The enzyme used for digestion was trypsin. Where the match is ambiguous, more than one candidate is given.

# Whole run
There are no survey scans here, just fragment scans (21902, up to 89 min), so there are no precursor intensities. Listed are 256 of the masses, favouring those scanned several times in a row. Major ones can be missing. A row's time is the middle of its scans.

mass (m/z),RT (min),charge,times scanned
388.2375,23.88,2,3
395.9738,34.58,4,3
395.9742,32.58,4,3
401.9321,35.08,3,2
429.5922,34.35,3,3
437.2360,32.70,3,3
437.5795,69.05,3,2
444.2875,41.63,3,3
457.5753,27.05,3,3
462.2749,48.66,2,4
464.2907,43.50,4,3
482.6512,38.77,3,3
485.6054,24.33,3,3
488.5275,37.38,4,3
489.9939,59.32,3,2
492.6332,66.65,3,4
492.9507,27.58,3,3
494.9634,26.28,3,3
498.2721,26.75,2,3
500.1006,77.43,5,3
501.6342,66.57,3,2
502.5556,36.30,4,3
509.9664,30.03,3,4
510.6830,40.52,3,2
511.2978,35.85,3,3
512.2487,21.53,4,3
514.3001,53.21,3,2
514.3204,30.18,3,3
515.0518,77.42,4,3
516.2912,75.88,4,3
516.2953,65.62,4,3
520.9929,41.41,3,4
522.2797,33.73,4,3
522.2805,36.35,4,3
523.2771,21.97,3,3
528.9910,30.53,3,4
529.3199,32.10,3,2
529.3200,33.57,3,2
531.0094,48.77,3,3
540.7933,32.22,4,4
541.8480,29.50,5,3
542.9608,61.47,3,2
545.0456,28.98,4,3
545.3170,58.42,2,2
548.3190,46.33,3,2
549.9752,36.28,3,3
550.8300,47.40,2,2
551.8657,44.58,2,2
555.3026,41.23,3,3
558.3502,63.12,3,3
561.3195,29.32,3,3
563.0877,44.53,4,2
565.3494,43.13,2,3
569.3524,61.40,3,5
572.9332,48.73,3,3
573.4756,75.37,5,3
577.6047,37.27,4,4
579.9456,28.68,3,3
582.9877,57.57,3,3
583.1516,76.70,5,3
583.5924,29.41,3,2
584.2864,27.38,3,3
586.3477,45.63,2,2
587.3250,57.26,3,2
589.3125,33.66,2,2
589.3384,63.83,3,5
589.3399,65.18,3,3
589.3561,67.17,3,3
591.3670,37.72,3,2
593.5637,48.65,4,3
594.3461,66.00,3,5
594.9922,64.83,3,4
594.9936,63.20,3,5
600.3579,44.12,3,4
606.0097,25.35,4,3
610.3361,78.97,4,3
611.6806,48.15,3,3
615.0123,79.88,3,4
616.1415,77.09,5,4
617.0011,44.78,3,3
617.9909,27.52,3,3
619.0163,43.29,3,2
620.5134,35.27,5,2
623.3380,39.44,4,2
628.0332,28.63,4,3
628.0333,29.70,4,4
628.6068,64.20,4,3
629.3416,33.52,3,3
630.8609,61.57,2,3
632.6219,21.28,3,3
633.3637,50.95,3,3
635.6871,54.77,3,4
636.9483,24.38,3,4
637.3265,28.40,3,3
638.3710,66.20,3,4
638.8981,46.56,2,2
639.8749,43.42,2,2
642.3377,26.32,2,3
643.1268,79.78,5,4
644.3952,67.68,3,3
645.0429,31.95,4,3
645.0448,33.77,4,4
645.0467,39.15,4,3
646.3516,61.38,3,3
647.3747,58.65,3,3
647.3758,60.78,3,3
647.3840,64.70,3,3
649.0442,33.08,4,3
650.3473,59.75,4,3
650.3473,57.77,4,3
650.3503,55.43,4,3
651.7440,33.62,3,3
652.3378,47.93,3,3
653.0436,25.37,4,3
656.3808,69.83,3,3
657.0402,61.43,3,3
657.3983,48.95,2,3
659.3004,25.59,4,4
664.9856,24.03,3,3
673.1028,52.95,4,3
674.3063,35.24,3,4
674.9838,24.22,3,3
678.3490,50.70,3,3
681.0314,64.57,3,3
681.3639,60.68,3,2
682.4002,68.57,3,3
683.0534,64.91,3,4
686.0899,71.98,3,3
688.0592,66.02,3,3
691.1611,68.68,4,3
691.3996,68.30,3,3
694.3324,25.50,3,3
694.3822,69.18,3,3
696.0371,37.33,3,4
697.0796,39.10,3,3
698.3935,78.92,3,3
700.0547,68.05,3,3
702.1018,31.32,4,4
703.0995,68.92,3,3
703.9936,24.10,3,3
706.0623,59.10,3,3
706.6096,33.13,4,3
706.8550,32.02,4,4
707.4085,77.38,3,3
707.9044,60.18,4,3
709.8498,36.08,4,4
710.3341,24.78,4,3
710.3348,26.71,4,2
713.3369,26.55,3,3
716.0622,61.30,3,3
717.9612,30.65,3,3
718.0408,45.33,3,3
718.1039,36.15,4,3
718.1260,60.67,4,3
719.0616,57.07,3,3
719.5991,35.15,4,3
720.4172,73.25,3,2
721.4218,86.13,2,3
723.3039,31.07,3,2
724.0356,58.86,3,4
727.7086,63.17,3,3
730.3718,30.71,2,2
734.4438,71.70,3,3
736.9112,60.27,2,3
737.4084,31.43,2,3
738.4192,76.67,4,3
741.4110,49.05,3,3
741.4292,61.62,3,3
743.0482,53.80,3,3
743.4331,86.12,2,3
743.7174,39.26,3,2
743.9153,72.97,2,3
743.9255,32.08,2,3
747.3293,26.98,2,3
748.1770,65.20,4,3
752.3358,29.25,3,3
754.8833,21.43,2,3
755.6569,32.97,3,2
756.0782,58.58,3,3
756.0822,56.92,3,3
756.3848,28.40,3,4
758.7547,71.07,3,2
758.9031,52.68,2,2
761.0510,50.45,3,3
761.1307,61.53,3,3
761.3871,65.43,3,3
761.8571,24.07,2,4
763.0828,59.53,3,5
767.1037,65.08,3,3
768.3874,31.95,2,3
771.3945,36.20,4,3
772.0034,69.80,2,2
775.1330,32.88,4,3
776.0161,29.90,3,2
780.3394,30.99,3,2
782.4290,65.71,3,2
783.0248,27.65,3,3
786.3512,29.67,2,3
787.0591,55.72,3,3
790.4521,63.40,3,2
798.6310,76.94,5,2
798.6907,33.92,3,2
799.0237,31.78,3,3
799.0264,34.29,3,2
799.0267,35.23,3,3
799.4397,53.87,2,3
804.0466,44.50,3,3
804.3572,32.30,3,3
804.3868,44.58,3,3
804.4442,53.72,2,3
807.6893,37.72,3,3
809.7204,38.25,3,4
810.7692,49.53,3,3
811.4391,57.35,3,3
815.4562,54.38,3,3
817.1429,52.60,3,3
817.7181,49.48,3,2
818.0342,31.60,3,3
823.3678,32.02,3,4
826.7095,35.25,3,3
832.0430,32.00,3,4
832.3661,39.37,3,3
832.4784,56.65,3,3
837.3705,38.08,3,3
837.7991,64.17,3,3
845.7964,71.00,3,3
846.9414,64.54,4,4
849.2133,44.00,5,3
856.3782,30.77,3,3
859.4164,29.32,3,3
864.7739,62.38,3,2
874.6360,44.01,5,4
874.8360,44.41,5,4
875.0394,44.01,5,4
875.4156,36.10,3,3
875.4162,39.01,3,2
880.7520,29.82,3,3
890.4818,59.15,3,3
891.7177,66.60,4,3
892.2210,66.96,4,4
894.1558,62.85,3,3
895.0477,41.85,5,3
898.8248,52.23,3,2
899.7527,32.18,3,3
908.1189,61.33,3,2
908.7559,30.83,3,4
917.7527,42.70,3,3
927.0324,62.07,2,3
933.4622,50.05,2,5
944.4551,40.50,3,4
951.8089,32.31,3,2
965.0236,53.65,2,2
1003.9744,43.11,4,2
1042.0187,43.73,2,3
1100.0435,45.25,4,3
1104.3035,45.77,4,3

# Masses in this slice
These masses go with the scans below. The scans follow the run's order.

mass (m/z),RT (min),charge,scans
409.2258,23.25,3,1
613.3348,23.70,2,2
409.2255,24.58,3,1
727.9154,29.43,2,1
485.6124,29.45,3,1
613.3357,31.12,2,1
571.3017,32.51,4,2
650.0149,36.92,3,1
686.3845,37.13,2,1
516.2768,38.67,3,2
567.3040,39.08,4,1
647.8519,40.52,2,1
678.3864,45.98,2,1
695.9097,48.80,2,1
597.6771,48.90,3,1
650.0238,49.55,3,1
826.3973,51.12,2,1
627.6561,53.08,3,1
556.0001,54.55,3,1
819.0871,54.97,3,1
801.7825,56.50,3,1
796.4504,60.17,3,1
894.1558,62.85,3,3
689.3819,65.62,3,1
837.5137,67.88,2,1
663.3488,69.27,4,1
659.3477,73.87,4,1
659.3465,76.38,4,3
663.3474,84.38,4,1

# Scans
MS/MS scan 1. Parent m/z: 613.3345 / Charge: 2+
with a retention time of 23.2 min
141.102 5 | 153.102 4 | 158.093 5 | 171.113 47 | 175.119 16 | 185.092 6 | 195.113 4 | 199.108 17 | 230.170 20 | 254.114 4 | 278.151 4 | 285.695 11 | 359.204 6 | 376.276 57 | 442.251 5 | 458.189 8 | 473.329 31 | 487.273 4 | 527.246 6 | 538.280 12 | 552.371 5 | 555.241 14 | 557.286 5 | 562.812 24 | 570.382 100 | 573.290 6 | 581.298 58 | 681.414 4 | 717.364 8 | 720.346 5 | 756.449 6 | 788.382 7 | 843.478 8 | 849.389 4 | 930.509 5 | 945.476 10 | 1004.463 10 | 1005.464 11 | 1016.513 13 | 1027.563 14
Annotation: {"570.382": "y3", "376.276": "y1", "171.113": "a2", "473.329": "y2", "562.812": "y9++", "230.170": "tag ion", "199.108": "b2", "555.241": "internal-PPSSGE", "1027.563": "y8", "458.189": "internal-PSSGE", "843.478": "y6", "527.246": "b6", "756.449": "y5", "185.092": "internal-PS", "552.371": "y3-H2O", "930.509": "y7", "681.414": "y4-H2O", "278.151": "b3-H2O", "195.113": "internal-PP"}
Assignment: TPPSSGEPPK[TMT6plex]
Chance of being right: 0.99
Not ruled out: none

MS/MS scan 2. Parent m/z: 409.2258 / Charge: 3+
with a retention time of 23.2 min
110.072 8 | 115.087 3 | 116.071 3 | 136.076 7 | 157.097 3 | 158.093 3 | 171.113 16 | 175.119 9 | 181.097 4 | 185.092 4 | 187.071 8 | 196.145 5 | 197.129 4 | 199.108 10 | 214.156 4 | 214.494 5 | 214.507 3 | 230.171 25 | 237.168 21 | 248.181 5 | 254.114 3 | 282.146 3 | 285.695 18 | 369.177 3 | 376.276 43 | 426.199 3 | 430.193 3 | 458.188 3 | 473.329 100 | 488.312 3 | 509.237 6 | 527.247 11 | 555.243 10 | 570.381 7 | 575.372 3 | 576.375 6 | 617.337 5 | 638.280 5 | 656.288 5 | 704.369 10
Same neutral mass as scan 1, at another charge and at about the same time. The peaks in common include that scan's b2, b6, y1, y2 and y3.
Annotation: {"473.329": "y2", "376.276": "y1", "230.171": "tag ion", "237.168": "y2++", "285.695": "y3++", "171.113": "a2", "527.247": "b6", "199.108": "b2", "555.243": "internal-PPSSGE", "187.071": "internal-GE", "570.381": "y3", "509.237": "b6-H2O", "638.280": "b7-H2O", "656.288": "b7", "181.097": "b2-H2O", "185.092": "internal-PS", "282.146": "internal-PPS", "157.097": "internal-PS-CO", "458.188": "internal-PSSGE", "369.177": "internal-PPSS", "426.199": "internal-PPSSG"}
Assignment: TPPSSGEPPK[TMT6plex]
Chance of being right: 0.99
Not ruled out: none

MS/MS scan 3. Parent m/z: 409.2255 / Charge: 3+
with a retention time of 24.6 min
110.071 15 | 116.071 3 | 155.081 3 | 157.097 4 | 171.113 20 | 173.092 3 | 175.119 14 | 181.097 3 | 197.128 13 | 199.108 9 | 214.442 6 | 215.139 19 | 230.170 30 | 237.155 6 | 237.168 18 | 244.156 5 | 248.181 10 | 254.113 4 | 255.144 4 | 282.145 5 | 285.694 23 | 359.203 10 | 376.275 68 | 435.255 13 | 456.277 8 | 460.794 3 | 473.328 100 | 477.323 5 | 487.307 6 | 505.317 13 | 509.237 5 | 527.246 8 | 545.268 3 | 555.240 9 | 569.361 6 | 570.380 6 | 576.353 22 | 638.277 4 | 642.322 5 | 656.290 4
Same neutral mass as scan 1, in a different charge state. The peaks in common include scan 1's b2, b6, y1, y2 and y3.
Annotation: {"473.328": "y2", "376.275": "y1", "230.170": "tag ion", "285.694": "y3++", "171.113": "a2", "237.168": "y2++", "199.108": "b2", "555.240": "internal-PPSSGE", "527.246": "b6", "570.380": "y3", "282.145": "internal-PPS", "509.237": "b6-H2O", "656.290": "b7", "638.277": "b7-H2O", "181.097": "b2-H2O"}
Assignment: TPPSSGEPPK[TMT6plex]
Chance of being right: 0.99
Not ruled out: none

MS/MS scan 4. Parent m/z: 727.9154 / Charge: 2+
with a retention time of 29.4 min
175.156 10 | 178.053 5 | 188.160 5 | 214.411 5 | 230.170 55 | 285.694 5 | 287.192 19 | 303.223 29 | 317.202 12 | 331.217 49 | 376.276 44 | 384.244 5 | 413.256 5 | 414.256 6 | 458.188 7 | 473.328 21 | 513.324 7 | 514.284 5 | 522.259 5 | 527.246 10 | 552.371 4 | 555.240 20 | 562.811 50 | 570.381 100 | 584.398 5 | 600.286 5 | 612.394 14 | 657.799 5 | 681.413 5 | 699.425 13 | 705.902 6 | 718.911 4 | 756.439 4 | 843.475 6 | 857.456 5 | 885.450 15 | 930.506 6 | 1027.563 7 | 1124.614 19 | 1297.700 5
Compared with scan 2, this peptide measures about 229.16 Da heavier. Recurring here: scan 2's y1, y2 and y3. Shifted by that mass: scan 2's b7 to 885.450.
Annotation: {"570.381": "y3", "230.170": "tag ion", "562.811": "y9++", "331.217": "b1", "376.276": "y1", "303.223": "a1", "473.328": "y2", "555.240": "internal-PPSSGE", "1124.614": "y9", "885.450": "b7", "699.425": "y4", "1027.563": "y8", "458.188": "internal-PSSGE", "843.475": "y6", "930.506": "y7", "681.413": "y4-H2O", "857.456": "a7", "514.284": "y8++", "552.371": "y3-H2O", "756.439": "y5", "718.911": "parent-H2O++"}
Assignment: [TMT6plex]-TPPSSGEPPK[TMT6plex]
Chance of being right: 0.99
Not ruled out: none

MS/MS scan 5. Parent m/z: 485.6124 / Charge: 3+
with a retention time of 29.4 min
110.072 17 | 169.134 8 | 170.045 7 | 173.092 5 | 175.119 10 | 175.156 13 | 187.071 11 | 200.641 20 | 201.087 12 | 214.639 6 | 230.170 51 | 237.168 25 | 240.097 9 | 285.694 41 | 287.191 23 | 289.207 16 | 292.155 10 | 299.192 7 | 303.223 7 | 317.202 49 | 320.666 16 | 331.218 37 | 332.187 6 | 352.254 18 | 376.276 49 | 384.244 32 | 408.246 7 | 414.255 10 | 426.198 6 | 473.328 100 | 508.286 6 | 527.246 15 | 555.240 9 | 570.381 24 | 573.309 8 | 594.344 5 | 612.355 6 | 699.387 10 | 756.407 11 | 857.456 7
Same neutral mass as scan 4, in a different charge state and at about the same time. The peaks in common include that scan's b1, y1, y2 and y3.
Annotation: {"473.328": "y2", "230.170": "tag ion", "376.276": "y1", "285.694": "y3++", "331.218": "b1", "237.168": "y2++", "570.381": "y3", "187.071": "internal-GE", "756.407": "b6", "699.387": "b5", "555.240": "internal-PPSSGE", "303.223": "a1", "612.355": "b4", "426.198": "internal-PPSSG", "594.344": "b4-H2O"}
Assignment: [TMT6plex]-TPPSSGEPPK[TMT6plex]
Chance of being right: 0.99
Not ruled out: none

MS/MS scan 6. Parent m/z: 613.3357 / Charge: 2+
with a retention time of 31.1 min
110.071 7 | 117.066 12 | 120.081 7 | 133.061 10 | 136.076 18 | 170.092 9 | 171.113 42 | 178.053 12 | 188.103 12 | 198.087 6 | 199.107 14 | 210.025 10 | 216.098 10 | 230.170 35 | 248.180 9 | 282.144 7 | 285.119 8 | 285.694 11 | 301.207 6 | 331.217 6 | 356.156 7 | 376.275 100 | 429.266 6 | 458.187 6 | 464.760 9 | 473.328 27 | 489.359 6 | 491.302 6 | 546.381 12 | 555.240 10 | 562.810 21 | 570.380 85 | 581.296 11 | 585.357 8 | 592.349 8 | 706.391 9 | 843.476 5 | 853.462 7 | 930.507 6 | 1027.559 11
The same neutral mass as scan 2, at another charge, but 8 min later. The peaks in common include that scan's b2, y1, y2 and y3.
Annotation: {"376.275": "y1", "570.380": "y3", "171.113": "a2", "230.170": "tag ion", "473.328": "y2", "562.810": "y9++", "199.107": "b2", "1027.559": "y8", "555.240": "internal-PPSSGE", "282.144": "internal-PPS", "458.187": "internal-PSSGE", "930.507": "y7", "843.476": "y6"}
Assignment: TPPSSGEPPK[TMT6plex]
Chance of being right: 0.99
Not ruled out: none

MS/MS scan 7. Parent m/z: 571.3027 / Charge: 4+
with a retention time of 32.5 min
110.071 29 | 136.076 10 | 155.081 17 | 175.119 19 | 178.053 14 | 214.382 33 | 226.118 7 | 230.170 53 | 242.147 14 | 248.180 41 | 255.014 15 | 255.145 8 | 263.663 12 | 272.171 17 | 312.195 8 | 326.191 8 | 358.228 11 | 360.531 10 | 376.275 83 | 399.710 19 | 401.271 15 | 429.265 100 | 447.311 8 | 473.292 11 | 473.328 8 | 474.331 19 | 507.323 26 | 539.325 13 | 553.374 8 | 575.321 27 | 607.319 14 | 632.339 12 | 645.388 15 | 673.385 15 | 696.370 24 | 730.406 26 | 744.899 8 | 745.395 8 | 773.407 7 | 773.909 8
Annotation: {"429.265": "b3", "376.275": "y1", "230.170": "tag ion", "110.071": "H immonium", "575.321": "y8-CH4SO++", "730.406": "b6", "401.271": "a3", "673.385": "b5", "645.388": "a5", "607.319": "y8++", "358.228": "b2", "226.118": "internal-GAP"}
Assignment: [TMT6plex]-AGAPFGPGANPM[Oxidation]HGRDQK[TMT6plex]
Chance of being right: 0.90
Not ruled out: none

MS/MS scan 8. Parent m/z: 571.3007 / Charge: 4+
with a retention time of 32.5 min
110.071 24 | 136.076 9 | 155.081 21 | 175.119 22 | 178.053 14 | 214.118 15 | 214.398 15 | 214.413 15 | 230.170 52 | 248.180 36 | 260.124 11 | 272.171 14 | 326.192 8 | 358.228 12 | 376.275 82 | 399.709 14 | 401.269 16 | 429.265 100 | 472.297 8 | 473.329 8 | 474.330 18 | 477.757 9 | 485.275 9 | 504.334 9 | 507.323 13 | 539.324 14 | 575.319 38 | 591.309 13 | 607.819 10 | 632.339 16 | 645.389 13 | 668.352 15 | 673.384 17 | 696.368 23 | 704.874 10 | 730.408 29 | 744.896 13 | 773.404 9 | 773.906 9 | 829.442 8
The same precursor as scan 7 and at about the same time. The peaks in common include scan 7's b2, b3, b5, b6 and y1.
Annotation: {"429.265": "b3", "376.275": "y1", "230.170": "tag ion", "730.408": "b6", "110.071": "H immonium", "673.384": "b5", "401.269": "a3", "645.389": "a5", "358.228": "b2", "504.334": "y2", "485.275": "y6++"}
Assignment: [TMT6plex]-AGAPFGPGANPM[Oxidation]HGRDQK[TMT6plex]
Chance of being right: 0.90
Not ruled out: none

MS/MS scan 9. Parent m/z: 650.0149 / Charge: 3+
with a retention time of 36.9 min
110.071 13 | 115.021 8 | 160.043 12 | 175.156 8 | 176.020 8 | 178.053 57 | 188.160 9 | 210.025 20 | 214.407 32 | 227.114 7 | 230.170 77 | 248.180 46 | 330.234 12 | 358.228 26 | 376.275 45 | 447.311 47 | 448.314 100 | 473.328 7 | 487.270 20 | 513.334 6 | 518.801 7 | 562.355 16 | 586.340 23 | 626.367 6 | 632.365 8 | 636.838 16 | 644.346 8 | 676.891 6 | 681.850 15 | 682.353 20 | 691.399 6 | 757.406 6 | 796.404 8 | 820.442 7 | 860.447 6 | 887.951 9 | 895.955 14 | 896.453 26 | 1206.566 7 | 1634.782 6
Annotation: {"230.170": "tag ion", "376.275": "y1", "358.228": "b1", "586.340": "b3", "682.353": "y9++ M+1", "562.355": "y2", "681.850": "y9++", "330.234": "a1", "644.346": "parent-NH3+++", "820.442": "y4", "691.399": "y3", "757.406": "b5"}
Assignment: [TMT6plex]-QLDNGQSREEWK[TMT6plex]
Chance of being right: 0.99
Not ruled out: none

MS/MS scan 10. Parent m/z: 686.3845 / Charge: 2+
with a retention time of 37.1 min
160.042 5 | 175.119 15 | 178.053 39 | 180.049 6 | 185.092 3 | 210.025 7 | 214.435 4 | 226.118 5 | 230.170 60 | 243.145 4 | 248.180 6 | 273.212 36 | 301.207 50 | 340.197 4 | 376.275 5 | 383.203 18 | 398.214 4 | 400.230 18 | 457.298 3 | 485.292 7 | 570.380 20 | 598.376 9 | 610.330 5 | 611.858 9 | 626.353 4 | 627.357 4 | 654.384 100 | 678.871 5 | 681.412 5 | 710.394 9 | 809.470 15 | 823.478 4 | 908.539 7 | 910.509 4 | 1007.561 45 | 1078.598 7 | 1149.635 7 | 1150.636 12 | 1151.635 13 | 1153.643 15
Annotation: {"654.384": "parent-CH4SO++", "230.170": "tag ion", "301.207": "b1", "1007.561": "y10-CH4SO", "273.212": "a1", "570.380": "a4", "400.230": "y4", "383.203": "y4-NH3", "175.119": "y1", "809.470": "b6-CH4SO", "598.376": "b4", "710.394": "y7-CH4SO", "485.292": "b3", "908.539": "b7-CH4SO", "226.118": "internal-PGA", "610.330": "y6-NH3", "681.412": "b5-CH4SO", "627.357": "y6", "910.509": "y9-CH4SO", "823.478": "y8-CH4SO", "457.298": "a3"}
Assignment: [TMT6plex]-APSIM[Oxidation]QVPGAR
Chance of being right: 0.99
Not ruled out: none

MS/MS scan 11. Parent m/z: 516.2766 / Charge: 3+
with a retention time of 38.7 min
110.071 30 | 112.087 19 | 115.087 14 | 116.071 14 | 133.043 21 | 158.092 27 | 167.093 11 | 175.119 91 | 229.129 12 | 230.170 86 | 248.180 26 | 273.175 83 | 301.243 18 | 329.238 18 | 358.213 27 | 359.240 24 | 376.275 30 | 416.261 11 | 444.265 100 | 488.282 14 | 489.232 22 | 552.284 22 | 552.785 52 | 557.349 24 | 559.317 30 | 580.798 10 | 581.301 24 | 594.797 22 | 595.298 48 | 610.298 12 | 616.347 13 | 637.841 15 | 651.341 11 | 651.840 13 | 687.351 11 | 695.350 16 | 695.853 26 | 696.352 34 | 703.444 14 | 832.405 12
Annotation: {"444.265": "b2", "175.119": "y1", "230.170": "tag ion", "559.317": "y5", "158.092": "y1-NH3", "358.213": "y6++", "359.240": "y3", "557.349": "b3", "594.797": "b8++", "552.284": "y9++", "133.043": "C(cam) immonium", "112.087": "R-NH3 immonium", "329.238": "b1", "301.243": "a1", "488.282": "y4", "651.840": "b9++ M+1", "229.129": "y2-NH3", "832.405": "b5", "651.341": "b9++"}
Assignment: [TMT6plex]-VDIC[Carbamidomethyl]DRAELAR
Chance of being right: 0.99
Not ruled out: none

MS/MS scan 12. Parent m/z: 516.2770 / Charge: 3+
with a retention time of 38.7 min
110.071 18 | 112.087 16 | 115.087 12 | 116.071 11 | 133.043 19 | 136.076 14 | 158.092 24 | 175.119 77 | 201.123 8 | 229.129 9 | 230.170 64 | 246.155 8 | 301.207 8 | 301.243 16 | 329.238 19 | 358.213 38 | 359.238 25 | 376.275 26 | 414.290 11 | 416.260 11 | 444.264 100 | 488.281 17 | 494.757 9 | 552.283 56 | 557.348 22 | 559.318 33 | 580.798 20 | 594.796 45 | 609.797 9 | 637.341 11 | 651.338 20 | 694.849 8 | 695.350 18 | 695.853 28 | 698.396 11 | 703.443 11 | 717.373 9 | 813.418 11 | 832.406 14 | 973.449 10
The same precursor as scan 11 and at about the same time. Shared peaks include scan 11's b8++, b9++, y1, y3, y4, y5, y6++ and y9++.
Annotation: {"444.264": "b2", "175.119": "y1", "230.170": "tag ion", "552.283": "y9++", "594.796": "b8++", "358.213": "y6++", "559.318": "y5", "359.238": "y3", "158.092": "y1-NH3", "557.348": "b3", "651.338": "b9++", "329.238": "b1", "133.043": "C(cam) immonium", "488.281": "y4", "112.087": "R-NH3 immonium", "301.243": "a1", "832.406": "b5", "813.418": "y7-NH3", "698.396": "y6-NH3", "973.449": "y8-NH3", "494.757": "b6++", "229.129": "y2-NH3", "609.797": "y10++", "717.373": "b4", "246.155": "y2"}
Assignment: [TMT6plex]-VDIC[Carbamidomethyl]DRAELAR
Chance of being right: 0.99
Not ruled out: none

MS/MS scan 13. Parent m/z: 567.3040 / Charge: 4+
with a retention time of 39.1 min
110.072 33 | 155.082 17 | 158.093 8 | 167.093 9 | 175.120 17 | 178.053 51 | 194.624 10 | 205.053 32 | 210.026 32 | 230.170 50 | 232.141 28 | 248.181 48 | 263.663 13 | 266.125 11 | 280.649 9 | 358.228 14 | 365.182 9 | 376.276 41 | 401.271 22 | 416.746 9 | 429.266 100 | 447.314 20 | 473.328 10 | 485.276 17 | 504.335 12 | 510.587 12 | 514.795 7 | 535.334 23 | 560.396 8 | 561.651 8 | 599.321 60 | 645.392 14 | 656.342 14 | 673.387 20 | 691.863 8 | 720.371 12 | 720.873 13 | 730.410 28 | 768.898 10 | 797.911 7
Against scan 8, the neutral mass is about 15.99 Da lighter. Shared peaks include scan 8's b2, b3, b5, b6, y1, y2 and y6++.
Annotation: {"429.266": "b3", "599.321": "y8++", "230.170": "tag ion", "376.276": "y1", "110.072": "H immonium", "730.410": "b6", "401.271": "a3", "673.387": "b5", "485.276": "y6++", "155.082": "internal-GP", "358.228": "b2", "656.342": "y9++", "645.392": "a5", "720.873": "y11++ M+1", "504.335": "y2", "720.371": "y11++", "768.898": "y12++", "416.746": "y5++", "691.863": "y10++"}
Assignment: [TMT6plex]-AGAPFGPGANPMHGRDQK[TMT6plex]
Chance of being right: 0.99
Not ruled out: none

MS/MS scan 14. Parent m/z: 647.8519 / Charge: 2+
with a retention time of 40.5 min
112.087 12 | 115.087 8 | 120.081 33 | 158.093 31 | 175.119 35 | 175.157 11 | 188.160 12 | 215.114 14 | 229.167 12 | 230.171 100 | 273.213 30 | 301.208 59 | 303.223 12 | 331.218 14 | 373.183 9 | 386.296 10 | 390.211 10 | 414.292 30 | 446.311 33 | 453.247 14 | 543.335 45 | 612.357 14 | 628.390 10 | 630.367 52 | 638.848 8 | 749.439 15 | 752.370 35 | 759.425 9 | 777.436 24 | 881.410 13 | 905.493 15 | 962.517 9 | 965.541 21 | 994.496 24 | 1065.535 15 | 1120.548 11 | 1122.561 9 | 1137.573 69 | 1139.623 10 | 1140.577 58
Annotation: {"230.171": "tag ion", "301.208": "b1", "630.367": "b4", "543.335": "b3", "175.119": "y1", "752.370": "y7", "120.081": "F immonium", "158.093": "y1-NH3", "273.213": "a1", "414.292": "b2", "777.436": "b5", "994.496": "y9", "905.493": "b6", "749.439": "a5", "612.357": "b4-H2O", "215.114": "y2-NH3", "881.410": "y8", "112.087": "R-NH3 immonium", "390.211": "y4", "386.296": "a2", "373.183": "y4-NH3", "962.517": "b7", "759.425": "b5-H2O", "638.848": "parent-H2O++"}
Assignment: [TMT6plex]-ALESFQGTGR
Chance of being right: 0.99
Not ruled out: none

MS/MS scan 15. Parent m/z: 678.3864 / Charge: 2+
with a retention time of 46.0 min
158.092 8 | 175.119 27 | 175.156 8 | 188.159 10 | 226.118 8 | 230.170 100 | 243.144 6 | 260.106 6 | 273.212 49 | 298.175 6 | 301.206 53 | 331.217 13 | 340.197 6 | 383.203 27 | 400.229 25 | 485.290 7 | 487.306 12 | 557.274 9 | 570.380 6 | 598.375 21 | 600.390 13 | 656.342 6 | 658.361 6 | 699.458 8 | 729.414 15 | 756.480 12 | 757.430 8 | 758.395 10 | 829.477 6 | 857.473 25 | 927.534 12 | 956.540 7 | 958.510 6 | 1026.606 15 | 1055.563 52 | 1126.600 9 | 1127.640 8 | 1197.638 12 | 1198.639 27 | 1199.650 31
Relative to scan 10, this peptide measures about 16.00 Da lighter. Recurring here: that scan's b1, b3, b4, y1 and y4.
Annotation: {"230.170": "tag ion", "301.206": "b1", "1055.563": "y10", "273.212": "a1", "175.119": "y1", "383.203": "y4-NH3", "400.229": "y4", "857.473": "b6", "598.375": "b4", "729.414": "b5", "758.395": "y7", "557.274": "internal-PSIMQ", "158.092": "y1-NH3", "226.118": "internal-PGA", "956.540": "b7", "485.290": "b3", "656.342": "internal-PSIMQV", "958.510": "y9", "260.106": "internal-MQ", "570.380": "a4", "829.477": "a6", "298.175": "internal-PSI"}
Assignment: [TMT6plex]-APSIMQVPGAR
Chance of being right: 0.99
Not ruled out: none
Probable second peptide in the scan: [TMT6plex]-TVGIVGVGNVGR/2 at m/z 678.91, with b3 487.306, b4 600.390, y7 658.361, b5 699.458, b6 756.480, y8 757.430, y10 927.534, b9 1026.606

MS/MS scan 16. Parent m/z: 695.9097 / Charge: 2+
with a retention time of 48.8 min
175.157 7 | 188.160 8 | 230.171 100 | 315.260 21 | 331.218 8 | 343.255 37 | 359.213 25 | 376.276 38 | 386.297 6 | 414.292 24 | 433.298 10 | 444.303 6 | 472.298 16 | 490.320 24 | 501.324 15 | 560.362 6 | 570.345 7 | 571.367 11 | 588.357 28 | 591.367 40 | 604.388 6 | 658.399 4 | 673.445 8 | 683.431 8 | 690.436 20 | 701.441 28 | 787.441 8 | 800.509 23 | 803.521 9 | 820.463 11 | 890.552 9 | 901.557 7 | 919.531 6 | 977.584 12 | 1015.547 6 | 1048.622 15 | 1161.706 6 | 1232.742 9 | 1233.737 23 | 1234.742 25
Annotation: {"230.171": "tag ion", "376.276": "y1", "359.213": "b1", "472.298": "b2", "571.367": "b3", "820.463": "y5", "787.441": "b5", "331.218": "a1", "919.531": "y6", "1015.547": "b7", "444.303": "a2", "604.388": "y3", "658.399": "b4"}
Assignment: [TMT6plex]-EIVSELDK[TMT6plex]
Chance of being right: 0.90
Not ruled out: none

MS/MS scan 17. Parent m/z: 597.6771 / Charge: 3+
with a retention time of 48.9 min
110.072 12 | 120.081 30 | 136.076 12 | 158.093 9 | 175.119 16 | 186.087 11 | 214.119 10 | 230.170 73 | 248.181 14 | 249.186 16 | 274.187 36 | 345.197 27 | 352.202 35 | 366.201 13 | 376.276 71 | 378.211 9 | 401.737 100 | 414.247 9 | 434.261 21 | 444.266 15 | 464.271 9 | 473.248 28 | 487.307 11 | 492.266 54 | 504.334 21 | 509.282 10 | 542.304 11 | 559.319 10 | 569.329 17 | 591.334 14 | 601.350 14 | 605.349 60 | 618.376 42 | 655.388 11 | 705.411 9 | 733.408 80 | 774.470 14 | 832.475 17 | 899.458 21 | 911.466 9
Annotation: {"733.408": "b4", "230.170": "tag ion", "376.276": "y1", "605.349": "b3", "492.266": "b2", "618.376": "y3", "120.081": "F immonium", "345.197": "b1", "504.334": "y2", "832.475": "b5", "774.470": "y5", "601.350": "y3-NH3", "186.087": "internal-NA", "487.307": "y2-NH3", "214.119": "internal-VN", "705.411": "a4", "158.093": "internal-NA-CO", "464.271": "a2"}
Assignment: [TMT6plex]-DFIQVNAGVNQK[TMT6plex]
Chance of being right: 0.99
Not ruled out: none

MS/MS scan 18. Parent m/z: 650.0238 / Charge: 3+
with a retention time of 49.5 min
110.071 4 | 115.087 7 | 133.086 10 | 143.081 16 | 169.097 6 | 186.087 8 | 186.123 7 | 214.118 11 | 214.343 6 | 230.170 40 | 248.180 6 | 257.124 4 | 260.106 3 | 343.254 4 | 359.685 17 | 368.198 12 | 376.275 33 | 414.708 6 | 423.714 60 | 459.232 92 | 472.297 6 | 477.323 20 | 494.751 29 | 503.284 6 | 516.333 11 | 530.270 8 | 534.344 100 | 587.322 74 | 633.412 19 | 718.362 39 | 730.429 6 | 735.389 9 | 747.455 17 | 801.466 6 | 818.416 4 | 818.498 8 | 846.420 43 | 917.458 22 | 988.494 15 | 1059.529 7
Annotation: {"534.344": "y3", "587.322": "b3", "846.420": "b5", "230.170": "tag ion", "718.362": "b4", "376.275": "y1", "917.458": "b6", "477.323": "y2", "633.412": "y4", "747.455": "y5", "143.081": "internal-AA", "988.494": "b7", "516.333": "y3-H2O", "214.118": "internal-NV", "818.498": "y6", "186.087": "internal-AN", "186.123": "internal-NV-CO", "115.087": "internal-AA-CO", "1059.529": "b8", "730.429": "y5-NH3", "472.297": "b2", "801.466": "y6-NH3", "257.124": "internal-AAN", "343.254": "b1", "260.106": "internal-MQ"}
Assignment: [TMT6plex]-LEDMQAAAAANVGTK[TMT6plex]
Chance of being right: 0.99
Not ruled out: none

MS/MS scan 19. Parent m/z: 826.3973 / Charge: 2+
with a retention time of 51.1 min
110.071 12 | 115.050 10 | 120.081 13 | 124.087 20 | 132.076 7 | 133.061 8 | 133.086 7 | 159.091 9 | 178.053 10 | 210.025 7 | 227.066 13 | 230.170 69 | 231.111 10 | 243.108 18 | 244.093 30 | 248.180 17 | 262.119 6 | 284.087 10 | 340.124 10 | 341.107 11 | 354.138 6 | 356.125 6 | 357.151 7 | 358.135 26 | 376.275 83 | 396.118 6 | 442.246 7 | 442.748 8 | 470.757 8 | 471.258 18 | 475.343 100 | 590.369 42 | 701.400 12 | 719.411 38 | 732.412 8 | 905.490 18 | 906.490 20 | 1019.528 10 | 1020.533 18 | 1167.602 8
Annotation: {"475.343": "y2", "376.275": "y1", "230.170": "tag ion", "590.369": "y3", "719.411": "y4", "244.093": "internal-QD", "358.135": "b4", "906.490": "y5 M+1", "905.490": "y5", "243.108": "b3", "120.081": "F immonium", "701.400": "y4-H2O", "341.107": "b4-NH3", "340.124": "b4-H2O", "115.050": "b2", "1019.528": "y6", "159.091": "W immonium", "262.119": "internal-FN"}
Assignment: GGQDQFNWEDVK[TMT6plex]
Chance of being right: 0.99
Not ruled out: none

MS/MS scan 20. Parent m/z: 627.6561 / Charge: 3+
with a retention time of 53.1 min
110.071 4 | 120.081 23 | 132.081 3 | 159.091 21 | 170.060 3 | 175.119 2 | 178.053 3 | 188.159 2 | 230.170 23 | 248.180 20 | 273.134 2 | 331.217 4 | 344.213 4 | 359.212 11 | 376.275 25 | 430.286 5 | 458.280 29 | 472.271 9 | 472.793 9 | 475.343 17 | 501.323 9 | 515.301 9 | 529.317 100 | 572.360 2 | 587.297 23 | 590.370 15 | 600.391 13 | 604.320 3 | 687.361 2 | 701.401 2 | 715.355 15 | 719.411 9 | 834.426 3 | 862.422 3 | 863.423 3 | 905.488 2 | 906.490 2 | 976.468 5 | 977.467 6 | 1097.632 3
Against scan 19, this peptide measures about 229.17 Da heavier. The peaks in common include scan 19's y1, y2, y3, y4 and y5. Moved by the same mass: scan 19's b2 to 344.213, b3 to 472.271, b4 to 587.297.
Annotation: {"376.275": "y1", "587.297": "b4", "120.081": "F immonium", "230.170": "tag ion", "159.091": "W immonium", "475.343": "y2", "590.370": "y3", "715.355": "b5", "472.271": "b3", "719.411": "y4", "977.467": "b7 M+1", "976.468": "b7", "344.213": "b2", "863.423": "b6 M+1", "862.422": "b6", "834.426": "a6", "701.401": "y4-H2O", "906.490": "y5 M+1", "687.361": "a5", "905.488": "y5", "572.360": "y3-H2O"}
Assignment: [TMT6plex]-GGQDQFNWEDVK[TMT6plex]
Chance of being right: 0.99
Not ruled out: none

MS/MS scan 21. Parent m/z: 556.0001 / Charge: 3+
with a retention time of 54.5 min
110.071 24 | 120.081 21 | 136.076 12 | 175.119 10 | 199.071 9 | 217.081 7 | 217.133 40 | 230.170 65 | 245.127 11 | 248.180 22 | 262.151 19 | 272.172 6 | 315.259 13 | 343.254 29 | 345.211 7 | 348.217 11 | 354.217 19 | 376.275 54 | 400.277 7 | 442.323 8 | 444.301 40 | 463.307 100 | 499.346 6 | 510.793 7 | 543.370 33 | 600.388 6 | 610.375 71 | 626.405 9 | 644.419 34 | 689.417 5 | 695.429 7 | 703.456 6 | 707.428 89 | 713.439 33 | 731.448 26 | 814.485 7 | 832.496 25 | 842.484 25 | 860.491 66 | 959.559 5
Annotation: {"463.307": "y2", "707.428": "y4", "610.375": "y3", "860.491": "b6", "230.170": "tag ion", "376.275": "y1", "217.133": "internal-PF-CO", "444.301": "b2", "644.419": "b4", "713.439": "b5-H2O", "543.370": "b3", "343.254": "b1", "731.448": "b5", "832.496": "a6", "842.484": "b6-H2O", "120.081": "F immonium", "354.217": "y4++", "315.259": "a1", "245.127": "internal-PF", "199.071": "internal-SE-H2O", "626.405": "b4-H2O", "217.081": "internal-SE", "345.211": "y4-H2O++", "703.456": "a5", "959.559": "b7", "689.417": "y4-H2O"}
Assignment: [TMT6plex]-ITVTSEVPFSK[TMT6plex]
Chance of being right: 0.99
Not ruled out: none

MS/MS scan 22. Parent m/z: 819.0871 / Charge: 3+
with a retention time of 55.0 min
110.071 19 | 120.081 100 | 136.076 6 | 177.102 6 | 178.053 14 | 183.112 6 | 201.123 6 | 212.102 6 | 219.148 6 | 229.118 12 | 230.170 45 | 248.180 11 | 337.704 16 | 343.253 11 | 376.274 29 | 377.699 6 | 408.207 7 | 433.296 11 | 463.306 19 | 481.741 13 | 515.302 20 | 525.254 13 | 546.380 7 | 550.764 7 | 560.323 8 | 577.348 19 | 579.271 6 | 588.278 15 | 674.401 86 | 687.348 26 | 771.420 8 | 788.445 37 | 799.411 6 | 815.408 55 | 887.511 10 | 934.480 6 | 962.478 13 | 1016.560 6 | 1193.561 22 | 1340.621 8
Annotation: {"120.081": "F immonium", "674.401": "y4", "815.408": "b6", "230.170": "tag ion", "788.445": "y5", "376.274": "y1", "687.348": "b5", "1193.561": "b10", "515.302": "b3", "463.306": "y2", "577.348": "y3", "337.704": "y4++", "962.478": "b7", "229.118": "internal-VE", "343.253": "b1", "887.511": "y6", "771.420": "y5-NH3", "1340.621": "b11", "560.323": "y3-NH3", "201.123": "internal-VE-CO", "212.102": "internal-NP", "1016.560": "y7", "934.480": "a7"}
Assignment: [TMT6plex]-IGDGDQFSSGFVEVNPNSK[TMT6plex]
Chance of being right: 0.99
Not ruled out: none

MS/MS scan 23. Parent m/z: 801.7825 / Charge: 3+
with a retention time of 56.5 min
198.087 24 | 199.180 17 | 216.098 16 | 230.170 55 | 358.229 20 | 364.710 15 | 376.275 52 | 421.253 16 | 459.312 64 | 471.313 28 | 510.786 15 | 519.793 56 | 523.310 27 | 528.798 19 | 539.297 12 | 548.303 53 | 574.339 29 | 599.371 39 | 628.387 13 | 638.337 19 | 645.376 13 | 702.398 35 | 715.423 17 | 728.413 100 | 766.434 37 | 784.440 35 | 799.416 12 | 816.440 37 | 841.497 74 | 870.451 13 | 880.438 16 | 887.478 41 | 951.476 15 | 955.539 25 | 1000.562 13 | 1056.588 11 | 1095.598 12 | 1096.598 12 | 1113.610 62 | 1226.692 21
Annotation: {"728.413": "b4", "841.497": "b5", "459.312": "y2-CH4SO", "1113.610": "b8", "230.170": "tag ion", "376.275": "y1", "887.478": "y7-CH4SO", "599.371": "b3", "816.440": "y6-CH4SO", "702.398": "y5-CH4SO", "574.339": "y3-CH4SO", "471.313": "b2", "523.310": "y2", "955.539": "b6", "198.087": "internal-NT-H2O", "1226.692": "b9", "358.229": "b1", "638.337": "y3", "880.438": "y6", "216.098": "internal-NT", "951.476": "y7", "645.376": "y4-CH4SO", "1000.562": "y8-CH4SO", "1096.598": "b8-H2O M+1", "1095.598": "b8-H2O", "1056.588": "b7"}
Assignment: [TMT6plex]-QIQEINTGILIANGADM[Oxidation]K[TMT6plex]
Chance of being right: 0.99
Not ruled out: none

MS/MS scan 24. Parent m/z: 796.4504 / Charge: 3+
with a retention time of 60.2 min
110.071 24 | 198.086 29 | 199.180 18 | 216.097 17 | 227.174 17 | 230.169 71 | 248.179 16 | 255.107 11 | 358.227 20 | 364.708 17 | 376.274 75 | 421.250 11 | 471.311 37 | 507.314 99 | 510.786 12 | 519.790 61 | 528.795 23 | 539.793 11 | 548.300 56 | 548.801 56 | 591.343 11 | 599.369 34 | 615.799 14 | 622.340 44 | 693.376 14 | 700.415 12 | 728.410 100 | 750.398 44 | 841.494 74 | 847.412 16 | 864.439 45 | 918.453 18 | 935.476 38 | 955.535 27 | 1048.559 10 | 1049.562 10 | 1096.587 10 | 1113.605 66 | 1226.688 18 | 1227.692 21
Relative to scan 23, this peptide measures about 16.00 Da lighter. Recurring here: scan 23's b2, b3, b4, b5, b6, b8, b9 and y1. Shifted by that mass: that scan's y2 to 507.314, y3 to 622.340, y6 to 864.439, y7 to 935.476.
Annotation: {"728.410": "b4", "507.314": "y2", "376.274": "y1", "841.494": "b5", "230.169": "tag ion", "1113.605": "b8", "864.439": "y6", "750.398": "y5", "622.340": "y3", "935.476": "y7", "471.311": "b2", "599.369": "b3", "198.086": "internal-NT-H2O", "955.535": "b6", "1227.692": "b9 M+1", "358.227": "b1", "1226.688": "b9", "918.453": "y7-NH3", "199.180": "internal-IL-CO", "216.097": "internal-NT", "227.174": "internal-IL", "847.412": "y6-NH3", "693.376": "y4", "700.415": "a4", "1096.587": "b8-NH3", "1049.562": "y8 M+1", "1048.559": "y8"}
Assignment: [TMT6plex]-QIQEINTGILIANGADMK[TMT6plex]
Chance of being right: 0.99
Not ruled out: none

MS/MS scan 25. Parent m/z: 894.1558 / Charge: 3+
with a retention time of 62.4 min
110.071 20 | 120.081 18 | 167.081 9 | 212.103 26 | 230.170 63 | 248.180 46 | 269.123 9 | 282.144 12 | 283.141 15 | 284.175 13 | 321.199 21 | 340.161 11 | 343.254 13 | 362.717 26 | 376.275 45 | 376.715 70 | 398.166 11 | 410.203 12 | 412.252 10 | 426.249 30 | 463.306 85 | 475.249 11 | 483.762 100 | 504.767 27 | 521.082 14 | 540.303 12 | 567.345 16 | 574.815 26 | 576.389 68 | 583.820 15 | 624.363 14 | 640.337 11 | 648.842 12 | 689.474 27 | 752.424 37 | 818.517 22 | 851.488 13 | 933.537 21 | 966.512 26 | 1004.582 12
Annotation: {"483.762": "b7++", "463.306": "y2", "376.715": "b5++", "576.389": "y3", "230.170": "tag ion", "376.275": "y1", "752.424": "b5", "426.249": "b6++", "689.474": "y4", "212.103": "internal-PN", "966.512": "b7", "574.815": "b9-H2O++", "818.517": "y5", "933.537": "y6", "110.071": "H immonium", "567.345": "b3", "583.820": "b9++", "283.141": "internal-PNA", "624.363": "b4", "343.254": "b1", "851.488": "b6", "284.175": "b3++", "540.303": "b8++", "1004.582": "y7", "398.166": "internal-PNAD", "340.161": "internal-GPNA", "475.249": "b7-NH3++", "269.123": "internal-GPN"}
Assignment: [TMT6plex]-ISHGQVDLSELGPNADELLSK[TMT6plex]
Chance of being right: 0.99
Not ruled out: none

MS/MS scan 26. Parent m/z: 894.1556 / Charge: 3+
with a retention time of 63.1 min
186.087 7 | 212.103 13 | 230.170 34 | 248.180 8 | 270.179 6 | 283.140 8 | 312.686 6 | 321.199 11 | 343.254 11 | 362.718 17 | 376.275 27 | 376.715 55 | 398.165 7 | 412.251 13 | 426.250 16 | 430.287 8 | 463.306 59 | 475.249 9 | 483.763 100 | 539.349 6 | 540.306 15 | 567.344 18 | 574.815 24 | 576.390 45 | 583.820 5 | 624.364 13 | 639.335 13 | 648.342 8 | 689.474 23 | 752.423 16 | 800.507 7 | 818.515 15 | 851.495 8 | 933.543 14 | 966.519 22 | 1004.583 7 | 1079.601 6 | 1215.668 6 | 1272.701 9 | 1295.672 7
The same precursor as scan 25. Recurring here: that scan's b9++, y1, y2, y3, y4, y5, y6 and y7.
Annotation: {"483.763": "b7++", "463.306": "y2", "376.715": "b5++", "576.390": "y3", "230.170": "tag ion", "376.275": "y1", "574.815": "b9-H2O++", "689.474": "y4", "966.519": "b7", "567.344": "b3", "752.423": "b5", "426.250": "b6++", "540.306": "b8++", "818.515": "y5", "933.543": "y6", "639.335": "b10-H2O++", "212.103": "internal-PN", "624.364": "b4", "343.254": "b1", "1272.701": "y10", "475.249": "b7-NH3++", "851.495": "b6", "648.342": "b10++", "283.140": "internal-PNA", "430.287": "b2", "1004.583": "y7", "800.507": "y5-H2O", "1295.672": "b10", "398.165": "internal-PNAD", "186.087": "internal-GQ", "1079.601": "b8", "312.686": "b4++", "539.349": "a3", "1215.668": "y9", "583.820": "b9++"}
Assignment: [TMT6plex]-ISHGQVDLSELGPNADELLSK[TMT6plex]
Chance of being right: 0.99
Not ruled out: none

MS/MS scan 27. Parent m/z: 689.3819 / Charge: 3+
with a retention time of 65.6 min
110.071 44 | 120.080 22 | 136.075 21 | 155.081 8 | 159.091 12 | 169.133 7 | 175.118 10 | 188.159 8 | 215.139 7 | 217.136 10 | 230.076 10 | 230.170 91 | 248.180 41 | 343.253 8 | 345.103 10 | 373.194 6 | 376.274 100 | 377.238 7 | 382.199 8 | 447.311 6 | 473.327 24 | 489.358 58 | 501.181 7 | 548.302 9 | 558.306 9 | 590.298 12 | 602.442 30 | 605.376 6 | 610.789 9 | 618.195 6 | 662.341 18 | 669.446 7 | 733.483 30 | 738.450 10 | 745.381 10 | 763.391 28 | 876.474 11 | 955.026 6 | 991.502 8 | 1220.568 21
Annotation: {"376.274": "y1", "230.170": "tag ion", "489.358": "y2", "602.442": "y3", "733.483": "y4", "763.391": "b5", "120.080": "F immonium", "1220.568": "b9", "662.341": "b4", "876.474": "b6", "345.103": "internal-DND", "745.381": "b5-H2O", "230.076": "internal-DN", "548.302": "b3", "991.502": "b7", "377.238": "b1", "215.139": "internal-TL"}
Assignment: [TMT6plex]-FNGNTLDNDIMLIK[TMT6plex]
Chance of being right: 0.99
Not ruled out: none

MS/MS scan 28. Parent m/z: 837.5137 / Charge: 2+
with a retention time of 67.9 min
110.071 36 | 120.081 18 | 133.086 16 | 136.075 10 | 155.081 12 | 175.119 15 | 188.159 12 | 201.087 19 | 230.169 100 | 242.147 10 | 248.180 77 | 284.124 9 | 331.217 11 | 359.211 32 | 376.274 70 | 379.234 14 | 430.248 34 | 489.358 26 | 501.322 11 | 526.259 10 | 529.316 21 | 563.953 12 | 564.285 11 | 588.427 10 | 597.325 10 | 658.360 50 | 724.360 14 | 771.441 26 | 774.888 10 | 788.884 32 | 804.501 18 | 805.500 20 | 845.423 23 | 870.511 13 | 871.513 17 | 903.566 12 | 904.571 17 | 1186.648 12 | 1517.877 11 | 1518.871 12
Annotation: {"230.169": "tag ion", "376.274": "y1", "658.360": "b4", "430.248": "b2", "359.211": "b1", "771.441": "b5", "489.358": "y2", "529.316": "b3", "804.501": "y5", "870.511": "b6", "903.566": "y6", "331.217": "a1", "501.322": "a3", "588.427": "y3"}
Assignment: [TMT6plex]-EAVEIVSEVLK[TMT6plex]
Chance of being right: 0.90
Not ruled out: none

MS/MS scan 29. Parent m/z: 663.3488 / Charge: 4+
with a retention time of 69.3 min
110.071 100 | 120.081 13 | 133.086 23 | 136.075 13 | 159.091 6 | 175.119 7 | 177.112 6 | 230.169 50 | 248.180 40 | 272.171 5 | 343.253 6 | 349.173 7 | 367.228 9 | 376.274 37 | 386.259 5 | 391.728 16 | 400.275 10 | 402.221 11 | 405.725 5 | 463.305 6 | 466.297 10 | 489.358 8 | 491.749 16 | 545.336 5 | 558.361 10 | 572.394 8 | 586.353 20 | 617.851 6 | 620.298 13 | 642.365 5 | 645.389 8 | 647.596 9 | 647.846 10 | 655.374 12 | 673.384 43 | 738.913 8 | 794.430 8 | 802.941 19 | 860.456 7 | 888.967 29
Annotation: {"110.071": "H immonium", "230.169": "tag ion", "673.384": "b4", "376.274": "y1", "586.353": "b3", "491.749": "b7++", "120.081": "F immonium", "620.298": "b9++", "655.374": "b4-H2O", "400.275": "b2", "558.361": "a3", "489.358": "y2", "572.394": "y3-CH4SO", "645.389": "a4", "343.253": "b1", "159.091": "W immonium", "405.725": "b5++"}
Assignment: [TMT6plex]-LGWSHGDQEIFTREEM[Oxidation]IK[TMT6plex]
Chance of being right: 0.99
Not ruled out: none

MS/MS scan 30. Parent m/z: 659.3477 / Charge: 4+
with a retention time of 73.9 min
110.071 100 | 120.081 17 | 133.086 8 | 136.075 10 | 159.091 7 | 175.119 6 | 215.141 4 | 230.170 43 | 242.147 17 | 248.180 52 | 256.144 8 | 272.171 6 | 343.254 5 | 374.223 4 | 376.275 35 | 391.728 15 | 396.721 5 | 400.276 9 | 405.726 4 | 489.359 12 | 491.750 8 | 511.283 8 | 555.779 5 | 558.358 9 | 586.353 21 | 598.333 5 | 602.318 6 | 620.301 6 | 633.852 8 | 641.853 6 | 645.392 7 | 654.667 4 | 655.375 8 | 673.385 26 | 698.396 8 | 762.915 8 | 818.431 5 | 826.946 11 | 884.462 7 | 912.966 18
Compared with scan 29, this peptide measures about 16.00 Da lighter. Shared peaks include scan 29's b2, b3, b4, b5++, b7++, b9++, y1 and y2.
Annotation: {"110.071": "H immonium", "230.170": "tag ion", "376.275": "y1", "673.385": "b4", "586.353": "b3", "912.966": "y13++", "120.081": "F immonium", "489.359": "y2", "826.946": "y11++", "400.276": "b2", "558.358": "a3", "491.750": "b7++", "762.915": "y10++", "698.396": "y9++", "655.375": "b4-H2O", "884.462": "y12++", "645.392": "a4", "159.091": "W immonium", "641.853": "y8++", "620.301": "b9++", "555.779": "b8++", "818.431": "y11-NH3++", "343.254": "b1", "396.721": "b5-H2O++", "405.726": "b5++", "654.667": "y14+++"}
Assignment: [TMT6plex]-LGWSHGDQEIFTREEMIK[TMT6plex]
Chance of being right: 0.99
Not ruled out: none

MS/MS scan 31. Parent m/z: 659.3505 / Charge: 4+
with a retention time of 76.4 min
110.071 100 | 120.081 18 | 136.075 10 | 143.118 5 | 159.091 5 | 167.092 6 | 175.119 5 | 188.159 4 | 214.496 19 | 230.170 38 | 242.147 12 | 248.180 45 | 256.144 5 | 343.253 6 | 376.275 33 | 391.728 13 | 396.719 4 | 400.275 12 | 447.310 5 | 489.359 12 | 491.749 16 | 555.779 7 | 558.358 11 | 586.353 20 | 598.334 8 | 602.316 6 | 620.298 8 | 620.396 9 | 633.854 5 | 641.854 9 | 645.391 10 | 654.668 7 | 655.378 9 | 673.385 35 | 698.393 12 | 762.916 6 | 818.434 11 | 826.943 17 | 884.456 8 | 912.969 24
Same precursor as scan 30, but 3 min later. Shared peaks include that scan's y2, y8++, y9++, y10++, y11++, y12++, y13++ and y14+++.
Annotation: {"110.071": "H immonium", "230.170": "tag ion", "673.385": "b4", "376.275": "y1", "912.969": "y13++", "586.353": "b3", "120.081": "F immonium", "826.943": "y11++", "491.749": "b7++", "698.393": "y9++", "400.275": "b2", "489.359": "y2", "818.434": "y11-NH3++", "558.358": "a3", "645.391": "a4", "641.854": "y8++", "655.378": "b4-H2O", "620.396": "y3", "620.298": "b9++", "884.456": "y12++", "654.668": "y14+++", "555.779": "b8++", "343.253": "b1", "762.916": "y10++", "159.091": "W immonium", "396.719": "b5-H2O++"}
Assignment: [TMT6plex]-LGWSHGDQEIFTREEMIK[TMT6plex]
Chance of being right: 0.99
Not ruled out: none

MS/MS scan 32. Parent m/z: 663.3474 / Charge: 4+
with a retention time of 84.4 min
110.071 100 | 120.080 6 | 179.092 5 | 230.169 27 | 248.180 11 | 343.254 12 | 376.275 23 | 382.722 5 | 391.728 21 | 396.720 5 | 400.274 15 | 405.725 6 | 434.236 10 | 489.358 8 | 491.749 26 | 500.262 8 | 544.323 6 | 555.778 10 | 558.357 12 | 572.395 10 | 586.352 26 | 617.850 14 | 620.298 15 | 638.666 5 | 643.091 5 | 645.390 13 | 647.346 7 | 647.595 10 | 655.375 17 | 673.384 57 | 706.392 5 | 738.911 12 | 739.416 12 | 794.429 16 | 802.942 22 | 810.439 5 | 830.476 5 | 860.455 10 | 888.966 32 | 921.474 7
The same precursor as scan 29, but 15 min later. The peaks in common include scan 29's b2, b3, b4, b5++, b7++, b9++, y1 and y2.
Annotation: {"110.071": "H immonium", "673.384": "b4", "230.169": "tag ion", "586.352": "b3", "491.749": "b7++", "376.275": "y1", "655.375": "b4-H2O", "620.298": "b9++", "400.274": "b2", "645.390": "a4", "558.357": "a3", "343.254": "b1", "555.778": "b8++", "647.595": "parent-CH4SO++++ M+1", "434.236": "b6++", "572.395": "y3-CH4SO", "489.358": "y2", "647.346": "parent-CH4SO++++", "120.080": "F immonium", "405.725": "b5++", "830.476": "y5-CH4SO", "810.439": "b5", "396.720": "b5-H2O++", "706.392": "y9++"}
Assignment: [TMT6plex]-LGWSHGDQEIFTREEM[Oxidation]IK[TMT6plex]
Chance of being right: 0.99
Not ruled out: none

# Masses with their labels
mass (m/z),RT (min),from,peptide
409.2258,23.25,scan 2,TPPSSGEPPK[TMT6plex]
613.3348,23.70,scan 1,TPPSSGEPPK[TMT6plex]
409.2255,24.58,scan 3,TPPSSGEPPK[TMT6plex]
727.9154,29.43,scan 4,[TMT6plex]-TPPSSGEPPK[TMT6plex]
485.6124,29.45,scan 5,[TMT6plex]-TPPSSGEPPK[TMT6plex]
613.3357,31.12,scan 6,TPPSSGEPPK[TMT6plex]
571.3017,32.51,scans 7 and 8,[TMT6plex]-AGAPFGPGANPM[Oxidation]HGRDQK[TMT6plex]
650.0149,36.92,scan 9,[TMT6plex]-QLDNGQSREEWK[TMT6plex]
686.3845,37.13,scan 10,[TMT6plex]-APSIM[Oxidation]QVPGAR
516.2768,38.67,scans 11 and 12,[TMT6plex]-VDIC[Carbamidomethyl]DRAELAR
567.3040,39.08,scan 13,[TMT6plex]-AGAPFGPGANPMHGRDQK[TMT6plex]
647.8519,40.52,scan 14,[TMT6plex]-ALESFQGTGR
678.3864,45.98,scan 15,[TMT6plex]-APSIMQVPGAR
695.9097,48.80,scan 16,[TMT6plex]-EIVSELDK[TMT6plex]
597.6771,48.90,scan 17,[TMT6plex]-DFIQVNAGVNQK[TMT6plex]
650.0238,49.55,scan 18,[TMT6plex]-LEDMQAAAAANVGTK[TMT6plex]
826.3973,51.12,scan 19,GGQDQFNWEDVK[TMT6plex]
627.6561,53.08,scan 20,[TMT6plex]-GGQDQFNWEDVK[TMT6plex]
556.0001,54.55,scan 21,[TMT6plex]-ITVTSEVPFSK[TMT6plex]
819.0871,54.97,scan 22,[TMT6plex]-IGDGDQFSSGFVEVNPNSK[TMT6plex]
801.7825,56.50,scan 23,[TMT6plex]-QIQEINTGILIANGADM[Oxidation]K[TMT6plex]
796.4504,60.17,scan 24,[TMT6plex]-QIQEINTGILIANGADMK[TMT6plex]
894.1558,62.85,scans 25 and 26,[TMT6plex]-ISHGQVDLSELGPNADELLSK[TMT6plex]
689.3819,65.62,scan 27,[TMT6plex]-FNGNTLDNDIMLIK[TMT6plex]
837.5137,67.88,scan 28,[TMT6plex]-EAVEIVSEVLK[TMT6plex]
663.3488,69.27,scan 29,[TMT6plex]-LGWSHGDQEIFTREEM[Oxidation]IK[TMT6plex]
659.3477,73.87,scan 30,[TMT6plex]-LGWSHGDQEIFTREEMIK[TMT6plex]
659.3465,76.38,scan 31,[TMT6plex]-LGWSHGDQEIFTREEMIK[TMT6plex]
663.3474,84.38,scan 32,[TMT6plex]-LGWSHGDQEIFTREEM[Oxidation]IK[TMT6plex]